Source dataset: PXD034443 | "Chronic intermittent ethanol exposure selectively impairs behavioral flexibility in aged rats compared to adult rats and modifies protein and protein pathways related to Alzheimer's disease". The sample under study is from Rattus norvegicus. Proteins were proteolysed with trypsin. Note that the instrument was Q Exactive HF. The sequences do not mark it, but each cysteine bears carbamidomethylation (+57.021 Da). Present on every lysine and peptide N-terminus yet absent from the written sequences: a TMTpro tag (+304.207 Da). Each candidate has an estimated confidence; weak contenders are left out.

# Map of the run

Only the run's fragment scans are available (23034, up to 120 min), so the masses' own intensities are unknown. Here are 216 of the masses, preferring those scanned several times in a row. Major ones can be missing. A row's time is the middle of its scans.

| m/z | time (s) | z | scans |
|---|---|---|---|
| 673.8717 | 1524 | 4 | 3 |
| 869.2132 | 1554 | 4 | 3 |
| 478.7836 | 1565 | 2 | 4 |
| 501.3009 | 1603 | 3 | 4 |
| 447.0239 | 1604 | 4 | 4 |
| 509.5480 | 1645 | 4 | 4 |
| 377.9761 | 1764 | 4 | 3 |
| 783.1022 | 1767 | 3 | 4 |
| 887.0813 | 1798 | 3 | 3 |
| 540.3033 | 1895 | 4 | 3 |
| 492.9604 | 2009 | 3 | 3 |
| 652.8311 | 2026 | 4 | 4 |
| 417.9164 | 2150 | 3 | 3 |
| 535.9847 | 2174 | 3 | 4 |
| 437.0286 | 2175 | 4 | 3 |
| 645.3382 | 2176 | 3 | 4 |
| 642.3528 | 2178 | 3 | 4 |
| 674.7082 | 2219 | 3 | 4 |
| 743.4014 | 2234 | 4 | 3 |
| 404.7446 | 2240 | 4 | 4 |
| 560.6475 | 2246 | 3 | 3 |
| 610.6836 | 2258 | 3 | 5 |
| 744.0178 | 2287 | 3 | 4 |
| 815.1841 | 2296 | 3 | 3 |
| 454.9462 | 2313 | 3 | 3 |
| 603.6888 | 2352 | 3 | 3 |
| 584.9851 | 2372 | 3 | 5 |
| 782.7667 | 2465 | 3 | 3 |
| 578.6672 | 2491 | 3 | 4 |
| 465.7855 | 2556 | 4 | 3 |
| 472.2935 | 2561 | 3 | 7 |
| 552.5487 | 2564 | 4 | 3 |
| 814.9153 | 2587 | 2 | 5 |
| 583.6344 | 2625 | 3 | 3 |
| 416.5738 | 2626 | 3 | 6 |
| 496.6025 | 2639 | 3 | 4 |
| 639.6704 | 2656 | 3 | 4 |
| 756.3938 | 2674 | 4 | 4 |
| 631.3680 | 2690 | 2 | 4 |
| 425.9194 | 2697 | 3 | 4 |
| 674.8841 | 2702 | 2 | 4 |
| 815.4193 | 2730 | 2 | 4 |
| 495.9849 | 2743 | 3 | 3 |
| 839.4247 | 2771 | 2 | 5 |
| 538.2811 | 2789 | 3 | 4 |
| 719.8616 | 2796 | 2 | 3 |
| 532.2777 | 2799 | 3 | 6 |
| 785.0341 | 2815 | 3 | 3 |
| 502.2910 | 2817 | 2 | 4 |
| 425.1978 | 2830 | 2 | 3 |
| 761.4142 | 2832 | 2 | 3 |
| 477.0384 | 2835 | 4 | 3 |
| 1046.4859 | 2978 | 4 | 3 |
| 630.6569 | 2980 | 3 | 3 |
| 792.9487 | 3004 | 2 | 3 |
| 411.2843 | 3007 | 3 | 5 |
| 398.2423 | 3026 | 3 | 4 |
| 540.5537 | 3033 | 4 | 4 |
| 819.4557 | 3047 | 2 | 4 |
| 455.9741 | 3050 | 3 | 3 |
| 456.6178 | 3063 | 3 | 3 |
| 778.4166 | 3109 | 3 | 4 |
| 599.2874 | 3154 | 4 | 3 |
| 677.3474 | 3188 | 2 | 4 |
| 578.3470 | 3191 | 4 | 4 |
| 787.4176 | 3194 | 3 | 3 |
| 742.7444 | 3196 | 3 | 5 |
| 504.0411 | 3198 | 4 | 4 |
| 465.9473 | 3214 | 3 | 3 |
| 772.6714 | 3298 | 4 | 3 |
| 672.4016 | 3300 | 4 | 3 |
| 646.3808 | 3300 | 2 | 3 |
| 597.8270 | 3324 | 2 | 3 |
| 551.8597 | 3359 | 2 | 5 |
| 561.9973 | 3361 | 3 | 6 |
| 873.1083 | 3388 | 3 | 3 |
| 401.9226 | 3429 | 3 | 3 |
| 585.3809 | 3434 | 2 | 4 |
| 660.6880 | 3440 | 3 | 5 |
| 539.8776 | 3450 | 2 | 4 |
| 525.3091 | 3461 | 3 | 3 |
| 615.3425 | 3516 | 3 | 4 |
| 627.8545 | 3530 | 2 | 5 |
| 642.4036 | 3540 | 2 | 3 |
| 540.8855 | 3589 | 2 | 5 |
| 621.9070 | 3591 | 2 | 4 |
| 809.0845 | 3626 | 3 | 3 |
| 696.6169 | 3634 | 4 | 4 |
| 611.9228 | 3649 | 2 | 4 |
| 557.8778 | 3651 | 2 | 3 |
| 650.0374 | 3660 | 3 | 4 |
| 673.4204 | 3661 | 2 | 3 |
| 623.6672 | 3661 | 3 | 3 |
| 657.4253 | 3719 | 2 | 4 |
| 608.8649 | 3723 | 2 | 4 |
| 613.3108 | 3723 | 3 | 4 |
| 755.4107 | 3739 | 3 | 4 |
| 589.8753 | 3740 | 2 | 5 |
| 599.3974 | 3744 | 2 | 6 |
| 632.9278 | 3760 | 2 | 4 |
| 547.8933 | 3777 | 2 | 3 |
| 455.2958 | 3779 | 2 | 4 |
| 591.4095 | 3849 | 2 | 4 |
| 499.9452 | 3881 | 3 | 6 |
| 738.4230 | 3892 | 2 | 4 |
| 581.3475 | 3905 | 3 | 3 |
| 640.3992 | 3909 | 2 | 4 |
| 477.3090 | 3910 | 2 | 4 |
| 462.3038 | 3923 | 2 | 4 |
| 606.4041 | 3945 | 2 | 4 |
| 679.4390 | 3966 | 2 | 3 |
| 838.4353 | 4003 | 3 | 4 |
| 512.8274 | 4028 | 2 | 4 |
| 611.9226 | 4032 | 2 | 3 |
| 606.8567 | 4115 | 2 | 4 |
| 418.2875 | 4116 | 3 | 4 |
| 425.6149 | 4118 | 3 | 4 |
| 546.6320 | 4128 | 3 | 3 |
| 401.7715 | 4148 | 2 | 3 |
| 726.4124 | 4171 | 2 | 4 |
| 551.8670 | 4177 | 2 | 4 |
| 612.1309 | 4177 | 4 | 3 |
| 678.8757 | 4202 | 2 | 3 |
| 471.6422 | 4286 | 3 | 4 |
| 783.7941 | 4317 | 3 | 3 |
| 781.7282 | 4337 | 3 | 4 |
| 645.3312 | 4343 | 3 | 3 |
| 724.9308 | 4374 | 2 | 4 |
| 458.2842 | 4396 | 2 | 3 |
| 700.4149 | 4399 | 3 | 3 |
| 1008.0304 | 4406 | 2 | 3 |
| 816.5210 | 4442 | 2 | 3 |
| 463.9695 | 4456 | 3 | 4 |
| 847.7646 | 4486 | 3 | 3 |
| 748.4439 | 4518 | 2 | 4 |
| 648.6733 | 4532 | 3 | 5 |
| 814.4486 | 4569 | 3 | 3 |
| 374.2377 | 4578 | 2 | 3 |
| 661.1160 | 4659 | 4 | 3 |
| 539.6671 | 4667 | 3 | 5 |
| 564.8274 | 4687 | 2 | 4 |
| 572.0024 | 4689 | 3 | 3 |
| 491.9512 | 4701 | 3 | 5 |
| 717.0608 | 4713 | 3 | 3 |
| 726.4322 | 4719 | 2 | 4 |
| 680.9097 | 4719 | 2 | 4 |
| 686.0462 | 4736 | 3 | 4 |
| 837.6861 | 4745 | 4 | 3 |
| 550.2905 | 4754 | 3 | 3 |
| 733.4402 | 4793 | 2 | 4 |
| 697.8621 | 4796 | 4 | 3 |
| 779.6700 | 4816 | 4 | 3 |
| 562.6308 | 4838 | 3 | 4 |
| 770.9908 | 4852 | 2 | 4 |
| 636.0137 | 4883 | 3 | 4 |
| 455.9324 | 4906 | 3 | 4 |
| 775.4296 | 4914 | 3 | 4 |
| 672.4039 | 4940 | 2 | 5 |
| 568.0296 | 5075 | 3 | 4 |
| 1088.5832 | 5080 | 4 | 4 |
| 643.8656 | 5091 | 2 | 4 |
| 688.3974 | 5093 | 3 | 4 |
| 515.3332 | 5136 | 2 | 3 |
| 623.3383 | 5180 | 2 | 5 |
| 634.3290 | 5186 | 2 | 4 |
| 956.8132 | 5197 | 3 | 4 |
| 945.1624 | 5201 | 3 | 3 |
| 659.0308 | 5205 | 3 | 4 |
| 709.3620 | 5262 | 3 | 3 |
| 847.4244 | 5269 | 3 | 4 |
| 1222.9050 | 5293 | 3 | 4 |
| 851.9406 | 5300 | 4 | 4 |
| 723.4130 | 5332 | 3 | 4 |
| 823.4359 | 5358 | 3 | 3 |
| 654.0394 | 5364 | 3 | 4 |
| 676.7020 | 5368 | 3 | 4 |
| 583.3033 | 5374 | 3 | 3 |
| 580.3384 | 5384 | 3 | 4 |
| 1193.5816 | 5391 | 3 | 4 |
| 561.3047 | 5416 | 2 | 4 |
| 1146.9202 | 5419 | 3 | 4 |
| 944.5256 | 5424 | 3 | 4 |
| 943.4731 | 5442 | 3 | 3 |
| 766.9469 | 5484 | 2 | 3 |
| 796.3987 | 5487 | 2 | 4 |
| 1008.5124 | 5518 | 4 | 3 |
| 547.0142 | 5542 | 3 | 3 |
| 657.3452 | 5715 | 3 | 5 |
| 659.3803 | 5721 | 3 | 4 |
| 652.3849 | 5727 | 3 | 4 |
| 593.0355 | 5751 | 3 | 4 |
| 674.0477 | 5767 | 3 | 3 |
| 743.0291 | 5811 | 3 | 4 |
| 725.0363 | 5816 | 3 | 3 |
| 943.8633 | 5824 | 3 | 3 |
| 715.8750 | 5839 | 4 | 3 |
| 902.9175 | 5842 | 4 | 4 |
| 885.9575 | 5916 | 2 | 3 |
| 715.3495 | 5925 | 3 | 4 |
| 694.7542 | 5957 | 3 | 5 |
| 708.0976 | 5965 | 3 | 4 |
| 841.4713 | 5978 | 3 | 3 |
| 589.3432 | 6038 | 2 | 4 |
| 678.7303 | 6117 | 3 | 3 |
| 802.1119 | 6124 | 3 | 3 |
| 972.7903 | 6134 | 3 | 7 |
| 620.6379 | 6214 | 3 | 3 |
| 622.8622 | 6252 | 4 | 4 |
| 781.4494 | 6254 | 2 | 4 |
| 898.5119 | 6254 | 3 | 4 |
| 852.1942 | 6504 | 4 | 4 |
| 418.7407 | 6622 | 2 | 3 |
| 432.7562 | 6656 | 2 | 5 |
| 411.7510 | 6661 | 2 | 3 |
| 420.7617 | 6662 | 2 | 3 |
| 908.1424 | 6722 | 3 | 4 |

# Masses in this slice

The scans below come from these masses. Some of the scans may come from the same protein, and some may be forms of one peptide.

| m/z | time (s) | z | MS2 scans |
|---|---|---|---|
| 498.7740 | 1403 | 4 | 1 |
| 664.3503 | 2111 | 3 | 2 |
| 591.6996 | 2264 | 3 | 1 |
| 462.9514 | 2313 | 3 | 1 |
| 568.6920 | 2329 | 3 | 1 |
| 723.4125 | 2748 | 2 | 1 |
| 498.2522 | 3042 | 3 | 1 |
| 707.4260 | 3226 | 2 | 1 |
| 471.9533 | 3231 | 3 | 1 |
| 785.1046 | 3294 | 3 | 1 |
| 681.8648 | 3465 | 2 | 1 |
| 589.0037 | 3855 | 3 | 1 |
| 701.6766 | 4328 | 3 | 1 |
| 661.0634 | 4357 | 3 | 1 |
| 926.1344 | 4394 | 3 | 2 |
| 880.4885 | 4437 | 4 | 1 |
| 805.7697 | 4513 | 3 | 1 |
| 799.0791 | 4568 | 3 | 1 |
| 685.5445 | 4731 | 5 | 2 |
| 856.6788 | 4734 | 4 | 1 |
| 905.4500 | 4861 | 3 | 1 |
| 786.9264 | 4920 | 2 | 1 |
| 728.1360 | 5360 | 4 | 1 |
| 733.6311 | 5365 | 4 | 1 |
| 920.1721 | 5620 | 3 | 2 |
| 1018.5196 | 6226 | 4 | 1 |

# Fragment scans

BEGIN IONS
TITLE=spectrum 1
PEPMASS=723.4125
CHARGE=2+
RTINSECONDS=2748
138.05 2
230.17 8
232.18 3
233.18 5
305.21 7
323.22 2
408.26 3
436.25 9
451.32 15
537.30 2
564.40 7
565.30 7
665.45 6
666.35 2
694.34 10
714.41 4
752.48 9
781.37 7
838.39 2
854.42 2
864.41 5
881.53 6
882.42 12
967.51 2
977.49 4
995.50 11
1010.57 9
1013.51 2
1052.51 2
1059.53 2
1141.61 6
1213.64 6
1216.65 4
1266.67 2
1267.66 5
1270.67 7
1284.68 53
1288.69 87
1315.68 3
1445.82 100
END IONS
Explained peaks:
451.32 → y1 +K
564.40 → y2 +L
665.45 → y3 +T
752.48 → y4 +S
881.53 → y5 +E
1010.57 → y6 +E
436.25 → b1 +M
565.30 → b2 +E
694.34 → b3 +E
781.37 → b4 +S
882.42 → b5 +T
995.50 → b6 +L
864.41 → b5-H2O
977.49 → b6-H2O
408.26 → a1
537.30 → a2
666.35 → a3
854.42 → a5
967.51 → a6
714.41 → precursor-H2O^2+
1445.82 → precursor
305.21 → intact tag
Matches:
1) MEESTLK (confidence 99%)

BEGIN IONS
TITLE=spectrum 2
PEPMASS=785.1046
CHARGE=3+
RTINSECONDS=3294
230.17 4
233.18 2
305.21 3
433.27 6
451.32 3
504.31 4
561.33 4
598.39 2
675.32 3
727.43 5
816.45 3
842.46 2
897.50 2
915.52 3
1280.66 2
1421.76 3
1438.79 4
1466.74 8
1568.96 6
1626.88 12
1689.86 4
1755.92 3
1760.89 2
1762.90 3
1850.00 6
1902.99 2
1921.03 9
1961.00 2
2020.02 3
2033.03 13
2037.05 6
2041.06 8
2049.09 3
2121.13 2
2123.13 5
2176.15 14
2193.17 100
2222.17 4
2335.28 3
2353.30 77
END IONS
Explained peaks:
451.32 → y1 +K
598.39 → y2 +F
727.43 → y3 +E
842.46 → y4 +D
1438.79 → y9
1850.00 → y14
1921.03 → y15 +A
433.27 → b1 +Q
504.31 → b2 +A
561.33 → b3 +G
816.45 → b6 +PAS
915.52 → b7 +V
1626.88 → b13
1755.92 → b14 +E
1902.99 → b15 +F
1421.76 → y9-NH3
897.50 → b7-H2O
2353.30 → precursor
305.21 → intact tag
Matches:
1) QAGPASVPLRTEDEFK (confidence 99%)

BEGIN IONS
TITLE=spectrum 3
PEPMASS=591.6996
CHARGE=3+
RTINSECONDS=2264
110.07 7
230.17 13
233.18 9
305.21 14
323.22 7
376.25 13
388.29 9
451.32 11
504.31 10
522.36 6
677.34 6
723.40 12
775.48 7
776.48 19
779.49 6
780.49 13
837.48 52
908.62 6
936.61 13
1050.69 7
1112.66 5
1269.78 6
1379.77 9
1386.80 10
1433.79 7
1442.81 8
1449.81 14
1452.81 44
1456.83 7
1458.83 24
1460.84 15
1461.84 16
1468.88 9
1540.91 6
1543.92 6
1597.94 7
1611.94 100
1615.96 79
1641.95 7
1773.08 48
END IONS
Explained peaks:
451.32 → y1 +K
522.36 → y2 +A
837.48 → y4 +PW(diox)
1269.78 → y5 +K
376.25 → b1 +A
504.31 → b2 +Q
936.61 → b3 +K
723.40 → y3-NH3
908.62 → a3
1773.08 → precursor
305.21 → intact tag
Matches:
1) AQKPW(diox)AK (confidence 90%)

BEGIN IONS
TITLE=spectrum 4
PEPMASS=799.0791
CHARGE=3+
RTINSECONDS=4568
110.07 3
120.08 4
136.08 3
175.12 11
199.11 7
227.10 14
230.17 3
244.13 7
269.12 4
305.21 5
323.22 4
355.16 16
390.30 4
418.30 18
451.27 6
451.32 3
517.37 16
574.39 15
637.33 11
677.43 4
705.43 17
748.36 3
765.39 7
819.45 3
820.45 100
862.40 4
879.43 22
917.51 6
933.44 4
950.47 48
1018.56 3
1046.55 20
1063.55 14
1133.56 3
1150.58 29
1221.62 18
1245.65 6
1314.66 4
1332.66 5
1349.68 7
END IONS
Explained peaks:
175.12 → y1 +R
451.27 → y3 +YI
637.33 → y5 +GE
765.39 → y6 +Q
879.43 → y7 +N
950.47 → y8 +A
1063.55 → y9 +I
1150.58 → y10 +S
1221.62 → y11 +A
1349.68 → y12 +Q
418.30 → b1 +L
517.37 → b2 +V
574.39 → b3 +G
705.43 → b4 +M
820.45 → b5 +D
917.51 → b6 +P
1046.55 → b7 +E
1245.65 → b9 +QA
748.36 → y6-NH3
862.40 → y7-NH3
933.44 → y8-NH3
1133.56 → y10-NH3
1314.66 → b10-H2O
390.30 → a1
677.43 → a4
1018.56 → a7
199.11 → internal PE-CO
227.10 → internal PE
355.16 → internal PEQ
136.08 → Y immonium
305.21 → intact tag
Matches:
1) LVGMDPEQASIANQGEYIR (confidence 99%)

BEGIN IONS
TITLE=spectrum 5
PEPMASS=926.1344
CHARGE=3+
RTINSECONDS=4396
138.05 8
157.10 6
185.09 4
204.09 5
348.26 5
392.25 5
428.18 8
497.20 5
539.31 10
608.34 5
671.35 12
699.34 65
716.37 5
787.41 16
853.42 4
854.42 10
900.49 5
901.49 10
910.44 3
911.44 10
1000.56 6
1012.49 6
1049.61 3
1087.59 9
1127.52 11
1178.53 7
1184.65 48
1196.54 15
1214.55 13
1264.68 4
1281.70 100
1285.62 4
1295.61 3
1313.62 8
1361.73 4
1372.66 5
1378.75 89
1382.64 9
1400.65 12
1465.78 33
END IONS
Explained peaks:
716.37 → y6
787.41 → y7 +A
900.49 → y8 +I
392.25 → b1 +S
539.31 → b2 +F
699.34 → b3 +C
853.42 → b5 +PG
910.44 → b6 +G
671.35 → a3
428.18 → internal PGGTD
Matches:
1) SFCPGGTDSVSPPPSVIAQENLGR (confidence 90%)

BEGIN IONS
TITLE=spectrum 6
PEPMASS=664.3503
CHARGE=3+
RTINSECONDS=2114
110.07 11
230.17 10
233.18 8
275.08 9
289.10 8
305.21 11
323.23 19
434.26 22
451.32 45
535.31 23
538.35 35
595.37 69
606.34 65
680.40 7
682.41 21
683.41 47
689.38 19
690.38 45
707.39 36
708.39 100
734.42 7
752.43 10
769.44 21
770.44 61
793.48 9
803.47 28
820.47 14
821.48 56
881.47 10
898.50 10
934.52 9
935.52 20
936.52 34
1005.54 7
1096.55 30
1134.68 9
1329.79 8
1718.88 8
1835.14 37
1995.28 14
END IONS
Explained peaks:
451.32 → y1 +K
538.35 → y2 +S
595.37 → y3 +G
682.41 → y4 +S
769.44 → y5 +S
434.26 → b1 +E
535.31 → b2 +T
606.34 → b3 +A
707.39 → b4 +T
820.47 → b5 +L
934.52 → b6 +N
689.38 → b4-H2O
305.21 → intact tag
Matches:
1) ETATLNCQSSGSK (confidence 99%)

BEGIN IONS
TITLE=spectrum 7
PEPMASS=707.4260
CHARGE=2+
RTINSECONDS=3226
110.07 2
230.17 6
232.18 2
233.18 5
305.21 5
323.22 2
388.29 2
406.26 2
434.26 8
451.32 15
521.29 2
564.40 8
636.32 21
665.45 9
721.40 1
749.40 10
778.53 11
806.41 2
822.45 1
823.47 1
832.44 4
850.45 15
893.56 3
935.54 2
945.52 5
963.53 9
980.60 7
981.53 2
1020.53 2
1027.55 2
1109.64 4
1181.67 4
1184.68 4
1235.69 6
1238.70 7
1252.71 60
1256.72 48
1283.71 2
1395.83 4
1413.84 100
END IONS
Explained peaks:
451.32 → y1 +K
564.40 → y2 +L
665.45 → y3 +T
778.53 → y4 +L
893.56 → y5 +D
980.60 → y6 +S
434.26 → b1 +E
521.29 → b2 +S
636.32 → b3 +D
749.40 → b4 +L
850.45 → b5 +T
963.53 → b6 +L
832.44 → b5-H2O
945.52 → b6-H2O
406.26 → a1
721.40 → a4
822.45 → a5
935.54 → a6
1413.84 → precursor
305.21 → intact tag
Matches:
1) ESDLTLK (confidence 99%)

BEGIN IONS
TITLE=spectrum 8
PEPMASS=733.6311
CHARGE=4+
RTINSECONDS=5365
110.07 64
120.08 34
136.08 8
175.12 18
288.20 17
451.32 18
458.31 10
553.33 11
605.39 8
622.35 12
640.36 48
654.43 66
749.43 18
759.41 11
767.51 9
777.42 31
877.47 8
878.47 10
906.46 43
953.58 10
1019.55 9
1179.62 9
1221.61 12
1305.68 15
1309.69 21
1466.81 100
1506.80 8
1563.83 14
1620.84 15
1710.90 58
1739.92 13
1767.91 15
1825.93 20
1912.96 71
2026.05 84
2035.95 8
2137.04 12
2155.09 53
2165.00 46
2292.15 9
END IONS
Explained peaks:
175.12 → y1 +R
288.20 → y2 +I
458.31 → y4 +VA
654.43 → y6 +PV
767.51 → y7 +I
953.58 → y9 +GE
1506.80 → y14
1563.83 → y15 +G
1710.90 → y16 +F
1825.93 → y17 +D
1912.96 → y18 +S
2026.05 → y19 +L
2155.09 → y20 +E
2292.15 → y21 +H
553.33 → b2 +TF
640.36 → b3 +S
777.42 → b4 +H
906.46 → b5 +E
1019.55 → b6 +L
1221.61 → b8 +SD
2035.95 → b16
2165.00 → b17 +E
622.35 → b3-H2O
759.41 → b4-H2O
749.43 → a4
878.47 → a5
110.07 → H immonium
120.08 → F immonium
Matches:
1) TFSHELSDFGLESTTGEIPVVAIR + a sodium ion in place of a proton (+21.982 Da) (site open) (confidence 90%)

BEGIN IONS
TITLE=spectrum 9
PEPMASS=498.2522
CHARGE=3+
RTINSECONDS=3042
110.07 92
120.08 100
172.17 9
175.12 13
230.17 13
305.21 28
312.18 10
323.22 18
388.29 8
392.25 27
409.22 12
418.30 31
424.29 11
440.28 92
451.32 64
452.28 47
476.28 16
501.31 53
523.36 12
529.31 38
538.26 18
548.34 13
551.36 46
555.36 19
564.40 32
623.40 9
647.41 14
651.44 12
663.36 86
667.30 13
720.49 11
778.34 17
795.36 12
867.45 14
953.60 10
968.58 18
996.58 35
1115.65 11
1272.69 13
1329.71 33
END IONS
Explained peaks:
175.12 → y1 +R
409.22 → y3 +FS
538.26 → y4 +E
667.30 → y5 +E
795.36 → y6 +Q
452.28 → b1 +F
551.36 → b2 +V
778.34 → y6-NH3
424.29 → a1
523.36 → a2
120.08 → F immonium
305.21 → intact tag
Matches:
1) FVM(ox)QEEFSR (confidence 99%)

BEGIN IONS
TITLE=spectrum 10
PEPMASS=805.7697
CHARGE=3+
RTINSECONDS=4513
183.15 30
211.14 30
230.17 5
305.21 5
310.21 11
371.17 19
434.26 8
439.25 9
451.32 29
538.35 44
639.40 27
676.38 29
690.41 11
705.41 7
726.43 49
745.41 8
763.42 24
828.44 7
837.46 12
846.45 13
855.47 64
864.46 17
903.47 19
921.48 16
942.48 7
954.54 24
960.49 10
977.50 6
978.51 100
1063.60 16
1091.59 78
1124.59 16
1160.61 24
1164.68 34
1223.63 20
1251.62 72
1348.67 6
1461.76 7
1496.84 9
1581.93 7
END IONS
Explained peaks:
451.32 → y1 +K
538.35 → y2 +S
639.40 → y3 +T
726.43 → y4 +S
855.47 → y5 +E
954.54 → y6 +V
1164.68 → y8 +PL
434.26 → b1 +E
676.38 → b3 +EL
763.42 → b4 +S
864.46 → b5 +T
921.48 → b6 +G
978.51 → b7 +G
1091.59 → b8 +L
1251.62 → b9 +C
1348.67 → b10 +P
1461.76 → b11 +L
837.46 → y5-H2O
745.41 → b4-H2O
846.45 → b5-H2O
903.47 → b6-H2O
960.49 → b7-H2O
1063.60 → a8
1223.63 → a9
183.15 → internal PL-CO
211.14 → internal PL
310.21 → internal PLV
371.17 → internal LCP
439.25 → internal PLVE
305.21 → intact tag
Matches:
1) EELSTGGLCPLVESTSK (confidence 99%)

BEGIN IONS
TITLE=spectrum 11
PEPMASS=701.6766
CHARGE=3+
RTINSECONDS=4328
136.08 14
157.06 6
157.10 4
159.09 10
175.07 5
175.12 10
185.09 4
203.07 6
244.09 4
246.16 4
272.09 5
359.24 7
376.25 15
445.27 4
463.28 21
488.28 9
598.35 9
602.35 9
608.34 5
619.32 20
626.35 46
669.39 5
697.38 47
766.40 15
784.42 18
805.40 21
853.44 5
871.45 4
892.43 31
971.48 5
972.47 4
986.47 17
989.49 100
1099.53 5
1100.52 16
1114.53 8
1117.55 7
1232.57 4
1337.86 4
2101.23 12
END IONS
Explained peaks:
175.12 → y1 +R
246.16 → y2 +A
359.24 → y3 +L
488.28 → y4 +E
619.32 → y5 +M
805.40 → y6 +W
892.43 → y7 +S
989.49 → y8 +P
1117.55 → y9 +Q
1232.57 → y10 +D
376.25 → b1 +A
463.28 → b2 +S
626.35 → b3 +Y
697.38 → b4 +A
784.42 → b5 +S
871.45 → b6 +S
986.47 → b7 +D
1114.53 → b8 +Q
971.48 → y8-H2O
972.47 → y8-NH3
1099.53 → y9-H2O
1100.52 → y9-NH3
445.27 → b2-H2O
608.34 → b3-H2O
766.40 → b5-H2O
853.44 → b6-H2O
598.35 → a3
669.39 → a4
157.06 → internal SS-H2O
157.10 → internal PS-CO
175.07 → internal SS
185.09 → internal PS
203.07 → internal SD
244.09 → internal DQ
136.08 → Y immonium
159.09 → W immonium
Matches:
1) ASYASSDQPSWMELAR (confidence 99%)

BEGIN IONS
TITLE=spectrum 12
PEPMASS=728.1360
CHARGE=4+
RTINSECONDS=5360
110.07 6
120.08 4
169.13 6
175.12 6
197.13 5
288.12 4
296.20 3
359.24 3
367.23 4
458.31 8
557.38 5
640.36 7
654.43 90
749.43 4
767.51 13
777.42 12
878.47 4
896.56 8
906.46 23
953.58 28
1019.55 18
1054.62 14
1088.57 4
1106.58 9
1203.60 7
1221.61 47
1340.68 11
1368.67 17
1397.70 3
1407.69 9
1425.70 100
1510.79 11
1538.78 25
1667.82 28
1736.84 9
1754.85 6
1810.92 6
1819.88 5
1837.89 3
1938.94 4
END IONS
Compared with scan 8, the neutral mass is about 21.98 Da lighter. Shared peaks include that scan's b5, b6, b8, y1, y4, y6, y7 and y9.
Explained peaks:
175.12 → y1 +R
359.24 → y3 +AI
458.31 → y4 +V
557.38 → y5 +V
654.43 → y6 +P
767.51 → y7 +I
896.56 → y8 +E
953.58 → y9 +G
1054.62 → y10 +T
640.36 → b3 +TFS
777.42 → b4 +H
906.46 → b5 +E
1019.55 → b6 +L
1106.58 → b7 +S
1221.61 → b8 +D
1368.67 → b9 +F
1425.70 → b10 +G
1538.78 → b11 +L
1667.82 → b12 +E
1754.85 → b13 +S
1088.57 → b7-H2O
1203.60 → b8-H2O
1407.69 → b10-H2O
1736.84 → b13-H2O
1837.89 → b14-H2O
1938.94 → b15-H2O
749.43 → a4
878.47 → a5
1340.68 → a9
1397.70 → a10
1510.79 → a11
169.13 → internal PV-CO
197.13 → internal PV
288.12 → internal TGE
296.20 → internal PVV
367.23 → internal PVVA
110.07 → H immonium
120.08 → F immonium
Matches:
1) TFSHELSDFGLESTTGEIPVVAIR (confidence 99%)

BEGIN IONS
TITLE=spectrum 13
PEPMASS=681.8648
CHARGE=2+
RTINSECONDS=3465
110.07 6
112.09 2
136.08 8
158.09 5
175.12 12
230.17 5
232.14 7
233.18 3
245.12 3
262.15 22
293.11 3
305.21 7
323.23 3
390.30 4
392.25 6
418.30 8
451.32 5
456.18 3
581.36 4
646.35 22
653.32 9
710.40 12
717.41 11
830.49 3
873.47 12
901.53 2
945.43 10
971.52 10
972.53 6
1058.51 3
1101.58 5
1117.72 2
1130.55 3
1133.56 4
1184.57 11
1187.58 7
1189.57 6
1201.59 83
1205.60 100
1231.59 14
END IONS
Explained peaks:
175.12 → y1 +R
262.15 → y2 +S
653.32 → y5 +YVE
945.43 → y7 +YE
418.30 → b1 +I
581.36 → b2 +Y
710.40 → b3 +E
873.47 → b4 +Y
972.53 → b5 +V
1101.58 → b6 +E
158.09 → y1-NH3
245.12 → y2-NH3
390.30 → a1
456.18 → internal YEY
112.09 → R-NH3 immonium
136.08 → Y immonium
305.21 → intact tag
Matches:
1) IYEYVESR (confidence 99%)

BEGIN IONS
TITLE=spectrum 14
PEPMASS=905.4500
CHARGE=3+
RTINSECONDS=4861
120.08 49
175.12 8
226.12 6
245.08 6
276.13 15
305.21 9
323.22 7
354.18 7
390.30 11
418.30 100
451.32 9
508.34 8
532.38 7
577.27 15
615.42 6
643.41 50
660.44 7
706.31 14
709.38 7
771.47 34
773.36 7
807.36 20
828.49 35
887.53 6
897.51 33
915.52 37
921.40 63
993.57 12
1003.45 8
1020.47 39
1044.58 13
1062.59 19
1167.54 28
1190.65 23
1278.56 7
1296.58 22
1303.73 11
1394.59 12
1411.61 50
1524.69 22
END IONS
Explained peaks:
175.12 → y1 +R
577.27 → y5
706.31 → y6 +E
807.36 → y7 +T
921.40 → y8 +N
1020.47 → y9 +V
1167.54 → y10 +F
1296.58 → y11 +E
1411.61 → y12 +D
1524.69 → y13 +I
418.30 → b1 +L
643.41 → b3 +PQ
771.47 → b4 +Q
828.49 → b5 +G
915.52 → b6 +S
1062.59 → b7 +F
1190.65 → b8 +Q
1303.73 → b9 +I
1003.45 → y9-NH3
1278.56 → y11-H2O
1394.59 → y12-NH3
897.51 → b6-H2O
1044.58 → b7-H2O
390.30 → a1
615.42 → a3
887.53 → a6
226.12 → internal PQ
245.08 → internal DE
276.13 → internal FQ
354.18 → internal PQQ
120.08 → F immonium
305.21 → intact tag
Matches:
1) LPQQGSFQIDEFVNTENNSSR (confidence 99%)

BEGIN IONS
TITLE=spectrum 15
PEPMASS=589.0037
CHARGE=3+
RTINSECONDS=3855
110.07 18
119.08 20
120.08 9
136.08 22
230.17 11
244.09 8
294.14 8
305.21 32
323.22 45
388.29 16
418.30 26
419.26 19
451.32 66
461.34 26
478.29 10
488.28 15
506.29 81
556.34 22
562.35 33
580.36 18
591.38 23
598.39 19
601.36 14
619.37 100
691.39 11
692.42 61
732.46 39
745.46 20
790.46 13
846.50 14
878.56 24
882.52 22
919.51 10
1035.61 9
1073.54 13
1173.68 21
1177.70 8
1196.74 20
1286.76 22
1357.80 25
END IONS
Explained peaks:
451.32 → y1 +K
580.36 → y2 +E
790.46 → y4 +D(-h2o)L
919.51 → y5 +E
419.26 → b1 +N
506.29 → b2 +S
619.37 → b3 +L
732.46 → b4 +L
846.50 → b5 +N
562.35 → y2-H2O
488.28 → b2-H2O
601.36 → b3-H2O
478.29 → a2
591.38 → a3
244.09 → internal NE
305.21 → intact tag
Matches:
1) NSLLNED(-h2o)LEK (confidence 65%)
2) NSLLNE(-h2o)DLEK (confidence 15%)
These differ only in where the modification sits.

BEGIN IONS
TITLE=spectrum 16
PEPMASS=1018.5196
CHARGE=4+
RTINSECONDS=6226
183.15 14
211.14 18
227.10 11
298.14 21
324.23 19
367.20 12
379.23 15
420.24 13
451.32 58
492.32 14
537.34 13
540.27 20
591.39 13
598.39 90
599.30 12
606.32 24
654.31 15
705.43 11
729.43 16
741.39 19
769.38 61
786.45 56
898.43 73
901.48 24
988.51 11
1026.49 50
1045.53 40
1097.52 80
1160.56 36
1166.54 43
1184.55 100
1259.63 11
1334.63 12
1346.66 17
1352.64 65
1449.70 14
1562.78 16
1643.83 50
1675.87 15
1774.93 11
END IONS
Explained peaks:
451.32 → y1 +K
598.39 → y2 +F
729.43 → y3 +M
786.45 → y4 +G
901.48 → y5 +D
988.51 → y6 +S
1045.53 → y7 +G
1160.56 → y8 +N(deam)
1259.63 → y9 +V
1346.66 → y10 +S
1643.83 → y13 +PSL
420.24 → b1 +D
606.32 → b2 +W
769.38 → b3 +Y
898.43 → b4 +E
1026.49 → b5 +Q
1097.52 → b6 +A
1184.55 → b7 +S
1352.64 → b9 +PA
1449.70 → b10 +P
1562.78 → b11 +L
1675.87 → b12 +L
1774.93 → b13 +V
1166.54 → b7-H2O
1334.63 → b9-H2O
741.39 → a3
183.15 → internal PL-CO
211.14 → internal PL
227.10 → internal PE
298.14 → internal PEA
324.23 → internal PLL
379.23 → internal PAPL
492.32 → internal PAPLL
537.34 → internal PLLVN
540.27 → internal PEALE
591.39 → internal PAPLLV
599.30 → internal PSLSVN(deam)
Matches:
1) DWYEQASPAPLLVNPEALEPSLSVN(deam)GSDGMFK (confidence 99%)

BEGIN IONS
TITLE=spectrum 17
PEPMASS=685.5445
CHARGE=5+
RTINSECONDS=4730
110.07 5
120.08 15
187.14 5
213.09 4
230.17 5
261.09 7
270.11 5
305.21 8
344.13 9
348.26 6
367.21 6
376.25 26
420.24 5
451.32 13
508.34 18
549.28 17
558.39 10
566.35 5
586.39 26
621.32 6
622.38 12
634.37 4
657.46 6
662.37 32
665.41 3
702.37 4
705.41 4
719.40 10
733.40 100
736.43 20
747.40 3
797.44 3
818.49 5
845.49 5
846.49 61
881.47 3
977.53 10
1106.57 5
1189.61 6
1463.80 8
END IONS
Explained peaks:
451.32 → y1 +K
566.35 → y2 +D
665.41 → y3 +V
621.32 → b3 +SND
881.47 → b5 +LF
110.07 → H immonium
120.08 → F immonium
305.21 → intact tag
Matches:
1) SNDLFPVHHLDNNEFCPGDFVVDK (confidence 60%)
Probable second peptide in the scan: DEIAIMETINNGK [z=3] - y2 508.34, b2 549.28, y3 622.38, b3 662.37, b4 733.40, y4 736.43, b5 846.49, b6 977.53, b7 1106.57

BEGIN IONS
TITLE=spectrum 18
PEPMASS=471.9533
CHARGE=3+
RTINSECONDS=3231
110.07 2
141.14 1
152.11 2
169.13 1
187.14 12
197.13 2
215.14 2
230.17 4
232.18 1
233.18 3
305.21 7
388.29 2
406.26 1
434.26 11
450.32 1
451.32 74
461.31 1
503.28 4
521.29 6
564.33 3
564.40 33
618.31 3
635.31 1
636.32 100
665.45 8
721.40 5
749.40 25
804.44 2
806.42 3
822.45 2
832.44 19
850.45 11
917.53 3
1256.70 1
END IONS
The same neutral mass as scan 7, in a different charge state and at about the same time. Shared peaks include that scan's b1, b2, b3, b4, b5, y1, y2 and y3.
Explained peaks:
451.32 → y1 +K
564.40 → y2 +L
665.45 → y3 +T
434.26 → b1 +E
521.29 → b2 +S
636.32 → b3 +D
749.40 → b4 +L
850.45 → b5 +T
503.28 → b2-H2O
618.31 → b3-H2O
832.44 → b5-H2O
406.26 → a1
721.40 → a4
822.45 → a5
187.14 → internal LT-CO
197.13 → internal LT-H2O
215.14 → internal LT
305.21 → intact tag
Matches:
1) ESDLTLK (confidence 99%)

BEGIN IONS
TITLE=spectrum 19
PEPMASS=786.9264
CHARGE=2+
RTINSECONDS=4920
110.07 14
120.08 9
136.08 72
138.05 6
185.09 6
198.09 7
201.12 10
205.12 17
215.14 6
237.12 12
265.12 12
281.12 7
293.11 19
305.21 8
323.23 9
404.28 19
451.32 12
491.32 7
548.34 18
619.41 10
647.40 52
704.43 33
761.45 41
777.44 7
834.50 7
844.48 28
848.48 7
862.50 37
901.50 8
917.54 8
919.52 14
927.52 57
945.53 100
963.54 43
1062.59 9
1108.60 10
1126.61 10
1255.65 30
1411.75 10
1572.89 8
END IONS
Explained peaks:
205.12 → y2 +SV
404.28 → b1 +V
491.32 → b2 +S
548.34 → b3 +G
647.40 → b4 +V
704.43 → b5 +G
761.45 → b6 +G
862.50 → b7 +T
963.54 → b8 +T
1126.61 → b9 +Y
1255.65 → b10 +E
844.48 → b7-H2O
945.53 → b8-H2O
1108.60 → b9-H2O
619.41 → a4
834.50 → a7
201.12 → internal IS
237.12 → internal TY-CO
265.12 → internal TY
293.11 → internal YE
136.08 → Y immonium
305.21 → intact tag
Matches:
1) VSGVGGTTYEISV (confidence 99%)

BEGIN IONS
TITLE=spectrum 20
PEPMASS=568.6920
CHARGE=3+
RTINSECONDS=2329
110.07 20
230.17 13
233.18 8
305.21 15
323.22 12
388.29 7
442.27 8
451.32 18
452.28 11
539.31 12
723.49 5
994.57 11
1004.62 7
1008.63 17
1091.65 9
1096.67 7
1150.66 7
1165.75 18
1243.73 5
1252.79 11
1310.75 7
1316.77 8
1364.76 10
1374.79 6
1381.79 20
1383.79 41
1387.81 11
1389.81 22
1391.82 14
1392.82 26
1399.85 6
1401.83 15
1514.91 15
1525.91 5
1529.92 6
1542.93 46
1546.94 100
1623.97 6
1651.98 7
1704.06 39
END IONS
Explained peaks:
451.32 → y1 +K
1165.75 → y5
1252.79 → y6 +S
452.28 → b1 +F
539.31 → b2 +S
1704.06 → precursor
305.21 → intact tag
Matches:
1) FSPANKK (confidence 45%)

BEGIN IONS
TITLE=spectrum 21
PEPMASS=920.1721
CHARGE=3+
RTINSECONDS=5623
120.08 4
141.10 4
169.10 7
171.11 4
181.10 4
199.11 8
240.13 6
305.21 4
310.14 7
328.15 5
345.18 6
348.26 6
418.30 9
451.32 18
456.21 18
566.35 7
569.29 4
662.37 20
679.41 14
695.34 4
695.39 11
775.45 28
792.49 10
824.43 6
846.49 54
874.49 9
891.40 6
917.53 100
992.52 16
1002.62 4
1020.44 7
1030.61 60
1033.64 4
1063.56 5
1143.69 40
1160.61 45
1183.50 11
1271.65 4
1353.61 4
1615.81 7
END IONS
Explained peaks:
451.32 → y1 +K
566.35 → y2 +D
695.39 → y3 +E
824.43 → y4 +E
992.52 → y6 +AP
1063.56 → y7 +A
1160.61 → y8 +P
1615.81 → y12
418.30 → b1 +I
662.37 → b3 +ED
775.45 → b4 +L
846.49 → b5 +A
917.53 → b6 +A
1030.61 → b7 +I
1143.69 → b8 +L
1271.65 → y9-NH3
1002.62 → a7
141.10 → internal PA-CO
169.10 → internal PA
171.11 → internal PT-CO
181.10 → internal PT-H2O
199.11 → internal PT
240.13 → internal PAA
310.14 → internal PTE-H2O
328.15 → internal PTE
456.21 → internal PTEQ
305.21 → intact tag
Matches:
1) IEDLAAILPTEQPAAPEEDK (confidence 99%)

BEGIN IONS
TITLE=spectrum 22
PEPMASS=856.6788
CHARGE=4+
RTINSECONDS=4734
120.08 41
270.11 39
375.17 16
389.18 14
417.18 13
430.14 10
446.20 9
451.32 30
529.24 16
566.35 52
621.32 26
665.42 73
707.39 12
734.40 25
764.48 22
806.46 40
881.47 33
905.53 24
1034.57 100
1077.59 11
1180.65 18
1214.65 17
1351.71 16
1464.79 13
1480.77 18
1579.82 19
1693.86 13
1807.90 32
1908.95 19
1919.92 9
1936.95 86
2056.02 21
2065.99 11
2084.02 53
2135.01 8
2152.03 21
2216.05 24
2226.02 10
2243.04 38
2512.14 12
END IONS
Explained peaks:
451.32 → y1 +K
566.35 → y2 +D
665.42 → y3 +V
764.48 → y4 +V
1180.65 → y8
621.32 → b3 +SND
734.40 → b4 +L
881.47 → b5 +F
1077.59 → b7 +PV
1214.65 → b8 +H
1351.71 → b9 +H
1464.79 → b10 +L
1579.82 → b11 +D
1693.86 → b12 +N
1807.90 → b13 +N
1936.95 → b14 +E
2084.02 → b15 +F
1919.92 → b14-NH3
2065.99 → b15-H2O
2226.02 → b16-H2O
1908.95 → a14
2056.02 → a15
270.11 → internal PGD
417.18 → internal PGDF
430.14 → internal CPGD
120.08 → F immonium
Matches:
1) SNDLFPVHHLDNNEFCPGDFVVDK (confidence 99%)

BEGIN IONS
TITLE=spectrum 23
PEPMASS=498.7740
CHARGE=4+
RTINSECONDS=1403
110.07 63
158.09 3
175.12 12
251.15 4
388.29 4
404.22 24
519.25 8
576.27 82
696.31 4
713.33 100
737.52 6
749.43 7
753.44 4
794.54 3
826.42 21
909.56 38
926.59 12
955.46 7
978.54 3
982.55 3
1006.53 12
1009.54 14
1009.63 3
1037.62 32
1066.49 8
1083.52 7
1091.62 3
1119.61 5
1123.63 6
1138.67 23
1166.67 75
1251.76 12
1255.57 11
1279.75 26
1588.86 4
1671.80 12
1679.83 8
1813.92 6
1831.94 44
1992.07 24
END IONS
Explained peaks:
175.12 → y1 +R
404.22 → y3 +QT
519.25 → y4 +D
576.27 → y5 +G
713.33 → y6 +H
826.42 → y7 +L
955.46 → y8 +E
1083.52 → y9 +Q
1255.57 → y11 +GD
737.52 → b1 +K
794.54 → b2 +G
909.56 → b3 +D
1037.62 → b4 +Q
1166.67 → b5 +E
1279.75 → b6 +L
1588.86 → b9 +HGD
158.09 → y1-NH3
696.31 → y6-NH3
1066.49 → y9-NH3
1009.63 → a4
1138.67 → a5
1251.76 → a6
1992.07 → precursor
251.15 → internal LH
110.07 → H immonium
Matches:
1) KGDQELHGDQTR (confidence 99%)

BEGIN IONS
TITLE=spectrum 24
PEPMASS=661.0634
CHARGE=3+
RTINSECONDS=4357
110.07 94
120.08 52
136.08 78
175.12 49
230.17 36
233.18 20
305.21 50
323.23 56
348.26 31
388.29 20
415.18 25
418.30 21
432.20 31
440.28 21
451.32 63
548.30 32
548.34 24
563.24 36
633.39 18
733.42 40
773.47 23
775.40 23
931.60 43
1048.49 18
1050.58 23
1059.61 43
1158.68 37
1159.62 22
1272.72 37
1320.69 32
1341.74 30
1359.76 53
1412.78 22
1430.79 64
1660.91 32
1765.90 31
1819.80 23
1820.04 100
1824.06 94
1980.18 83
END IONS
Explained peaks:
175.12 → y1 +R
931.60 → y5
773.47 → y11^2+
1050.58 → b7
733.42 → b4-H2O
305.21 → intact tag
Matches:
1) MTLTLADLKPNR (confidence 65%)

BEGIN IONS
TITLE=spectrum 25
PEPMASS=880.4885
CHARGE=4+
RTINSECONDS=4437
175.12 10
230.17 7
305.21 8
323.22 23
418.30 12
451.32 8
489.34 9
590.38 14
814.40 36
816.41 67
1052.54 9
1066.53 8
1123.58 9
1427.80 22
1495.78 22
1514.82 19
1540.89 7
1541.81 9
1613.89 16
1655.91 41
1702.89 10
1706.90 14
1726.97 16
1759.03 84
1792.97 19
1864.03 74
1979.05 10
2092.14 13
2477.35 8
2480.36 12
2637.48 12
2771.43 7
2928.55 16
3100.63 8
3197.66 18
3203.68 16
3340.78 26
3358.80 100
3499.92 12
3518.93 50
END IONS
Explained peaks: none made
Matches: unidentified

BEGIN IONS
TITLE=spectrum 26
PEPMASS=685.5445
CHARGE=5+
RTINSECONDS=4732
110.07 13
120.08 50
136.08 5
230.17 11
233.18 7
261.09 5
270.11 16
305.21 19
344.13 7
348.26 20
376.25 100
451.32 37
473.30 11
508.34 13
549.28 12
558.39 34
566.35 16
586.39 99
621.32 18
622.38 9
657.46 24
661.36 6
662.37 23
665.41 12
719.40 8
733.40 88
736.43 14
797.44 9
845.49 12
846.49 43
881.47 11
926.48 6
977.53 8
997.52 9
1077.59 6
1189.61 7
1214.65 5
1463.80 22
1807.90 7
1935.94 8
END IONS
The same neutral mass as scan 22, in a different charge state and at about the same time. Shared peaks include that scan's b3, b5, b7, b8, b13, y1, y2 and y3.
Explained peaks:
451.32 → y1 +K
566.35 → y2 +D
665.41 → y3 +V
621.32 → b3 +SND
881.47 → b5 +LF
1077.59 → b7 +PV
1214.65 → b8 +H
1807.90 → b13
270.11 → internal PGD
110.07 → H immonium
120.08 → F immonium
305.21 → intact tag
Matches:
1) SNDLFPVHHLDNNEFCPGDFVVDK (confidence 90%)
Probable second peptide in the scan: DEIAIMETINNGK [z=3] - y2 508.34, b2 549.28, y3 622.38, b3 662.37, b4 733.40, y4 736.43, b5 846.49, b6 977.53

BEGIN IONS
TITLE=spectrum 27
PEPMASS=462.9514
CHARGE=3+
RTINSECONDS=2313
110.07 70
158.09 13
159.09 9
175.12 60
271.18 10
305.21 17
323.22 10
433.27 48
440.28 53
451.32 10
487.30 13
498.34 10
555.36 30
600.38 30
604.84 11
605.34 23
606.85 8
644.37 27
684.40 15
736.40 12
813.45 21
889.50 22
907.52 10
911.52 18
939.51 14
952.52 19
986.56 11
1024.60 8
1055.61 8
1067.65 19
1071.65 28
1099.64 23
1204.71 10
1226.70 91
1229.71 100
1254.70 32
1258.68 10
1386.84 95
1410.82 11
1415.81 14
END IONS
Explained peaks:
175.12 → y1 +R
498.34 → y4 +PII
555.36 → y5 +G
684.40 → y6 +E
813.45 → y7 +E
889.50 → b5
986.56 → b6 +P
1099.64 → b7 +I
158.09 → y1-NH3
271.18 → y2-NH3
952.52 → y8-NH3
1071.65 → a7
1386.84 → precursor
305.21 → intact tag
Matches:
1) LREEGPIIR (confidence 99%)

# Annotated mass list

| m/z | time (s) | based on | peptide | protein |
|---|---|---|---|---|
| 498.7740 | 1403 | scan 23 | KGDQELHGDQTR | Cadm3 |
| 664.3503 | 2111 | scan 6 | ETATLNCQSSGSK | Cadm3 |
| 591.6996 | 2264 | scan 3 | AQKPW(diox)AK | Pacsin1 (or a close relative) |
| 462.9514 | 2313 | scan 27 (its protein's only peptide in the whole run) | LREEGPIIR | Arhgef11 (rests on one peptide) |
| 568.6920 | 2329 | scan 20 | FSPANKK (only a guess) | Pdia3, if the peptide is right |
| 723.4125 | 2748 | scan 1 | MEESTLK | Sult1d1 |
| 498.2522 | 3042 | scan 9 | FVM(ox)QEEFSR | Pdia3 |
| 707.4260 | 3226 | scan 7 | ESDLTLK | Plxna4 |
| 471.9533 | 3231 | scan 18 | ESDLTLK | Plxna4 |
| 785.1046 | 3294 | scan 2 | QAGPASVPLRTEDEFK | Pdia3 |
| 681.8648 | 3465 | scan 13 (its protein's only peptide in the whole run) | IYEYVESR | Prpf31 (rests on one peptide) |
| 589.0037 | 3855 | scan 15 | NSLLNED(-h2o)LEK (site uncertain) | Pacsin1 |
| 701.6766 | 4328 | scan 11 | ASYASSDQPSWMELAR | Cracdl |
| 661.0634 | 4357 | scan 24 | MTLTLADLKPNR (uncertain) | Plxna4, if the peptide is right |
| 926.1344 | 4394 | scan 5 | SFCPGGTDSVSPPPSVIAQENLGR | Ube2o |
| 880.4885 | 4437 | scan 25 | unknown | - |
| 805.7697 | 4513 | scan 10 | EELSTGGLCPLVESTSK | Cracdl |
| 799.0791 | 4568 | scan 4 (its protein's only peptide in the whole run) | LVGMDPEQASIANQGEYIR | Zdhhc20 (rests on one peptide) |
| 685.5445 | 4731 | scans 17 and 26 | SNDLFPVHHLDNNEFCPGDFVVDK | Ube2o |
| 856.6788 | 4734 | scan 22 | SNDLFPVHHLDNNEFCPGDFVVDK | Ube2o |
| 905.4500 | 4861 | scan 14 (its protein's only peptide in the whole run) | LPQQGSFQIDEFVNTENNSSR | Ahi1 (rests on one peptide) |
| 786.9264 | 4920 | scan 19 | VSGVGGTTYEISV | Zdhhc5 |
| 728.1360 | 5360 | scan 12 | TFSHELSDFGLESTTGEIPVVAIR | Pdia3 |
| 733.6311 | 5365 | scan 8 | TFSHELSDFGLESTTGEIPVVAIR and a sodium ion in place of a proton (+21.982 Da), position not fixed by the fragments | Pdia3 |
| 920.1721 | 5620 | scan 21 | IEDLAAILPTEQPAAPEEDK | Ube2o |
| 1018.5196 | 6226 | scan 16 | DWYEQASPAPLLVNPEALEPSLSVN(deam)GSDGMFK | Dlg3 |

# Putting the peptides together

- Scans 2, 8, 9 and 12: 3 peptides of Protein disulfide-isomerase A3 (Pdia3, P11598). These scans cover residues 131-146, 306-329 and 336-344 of its 505 residues. Scan 20 may belong here too.
- Scans 3 and 15: 2 peptides of Protein kinase C and casein kinase substrate in neurons protein 1 (Pacsin1, Q9Z0W5). These scans cover residues 100-109 and 139-145 of its 441 residues. 1 of the peptides could also come from a close relative.
- Scans 5, 21, 22 and 26: 3 peptides of (E3-independent) E2 ubiquitin-conjugating enzyme (Ube2o, A0A8I6A0W6). These scans cover residues 310-333, 568-591 and 753-772 of its 1291 residues. Scan 17 may belong here too.
- Scans 6 and 23: 2 peptides of Cell adhesion molecule 3 (Cadm3, Q1WIM3). These scans cover residues 144-156 and 165-176 of its 396 residues.
- Scans 10 and 11: 2 peptides of CRACD like (Cracdl, A0A8I6AQQ3). These scans cover residues 404-420 and 1131-1146 of its 1160 residues.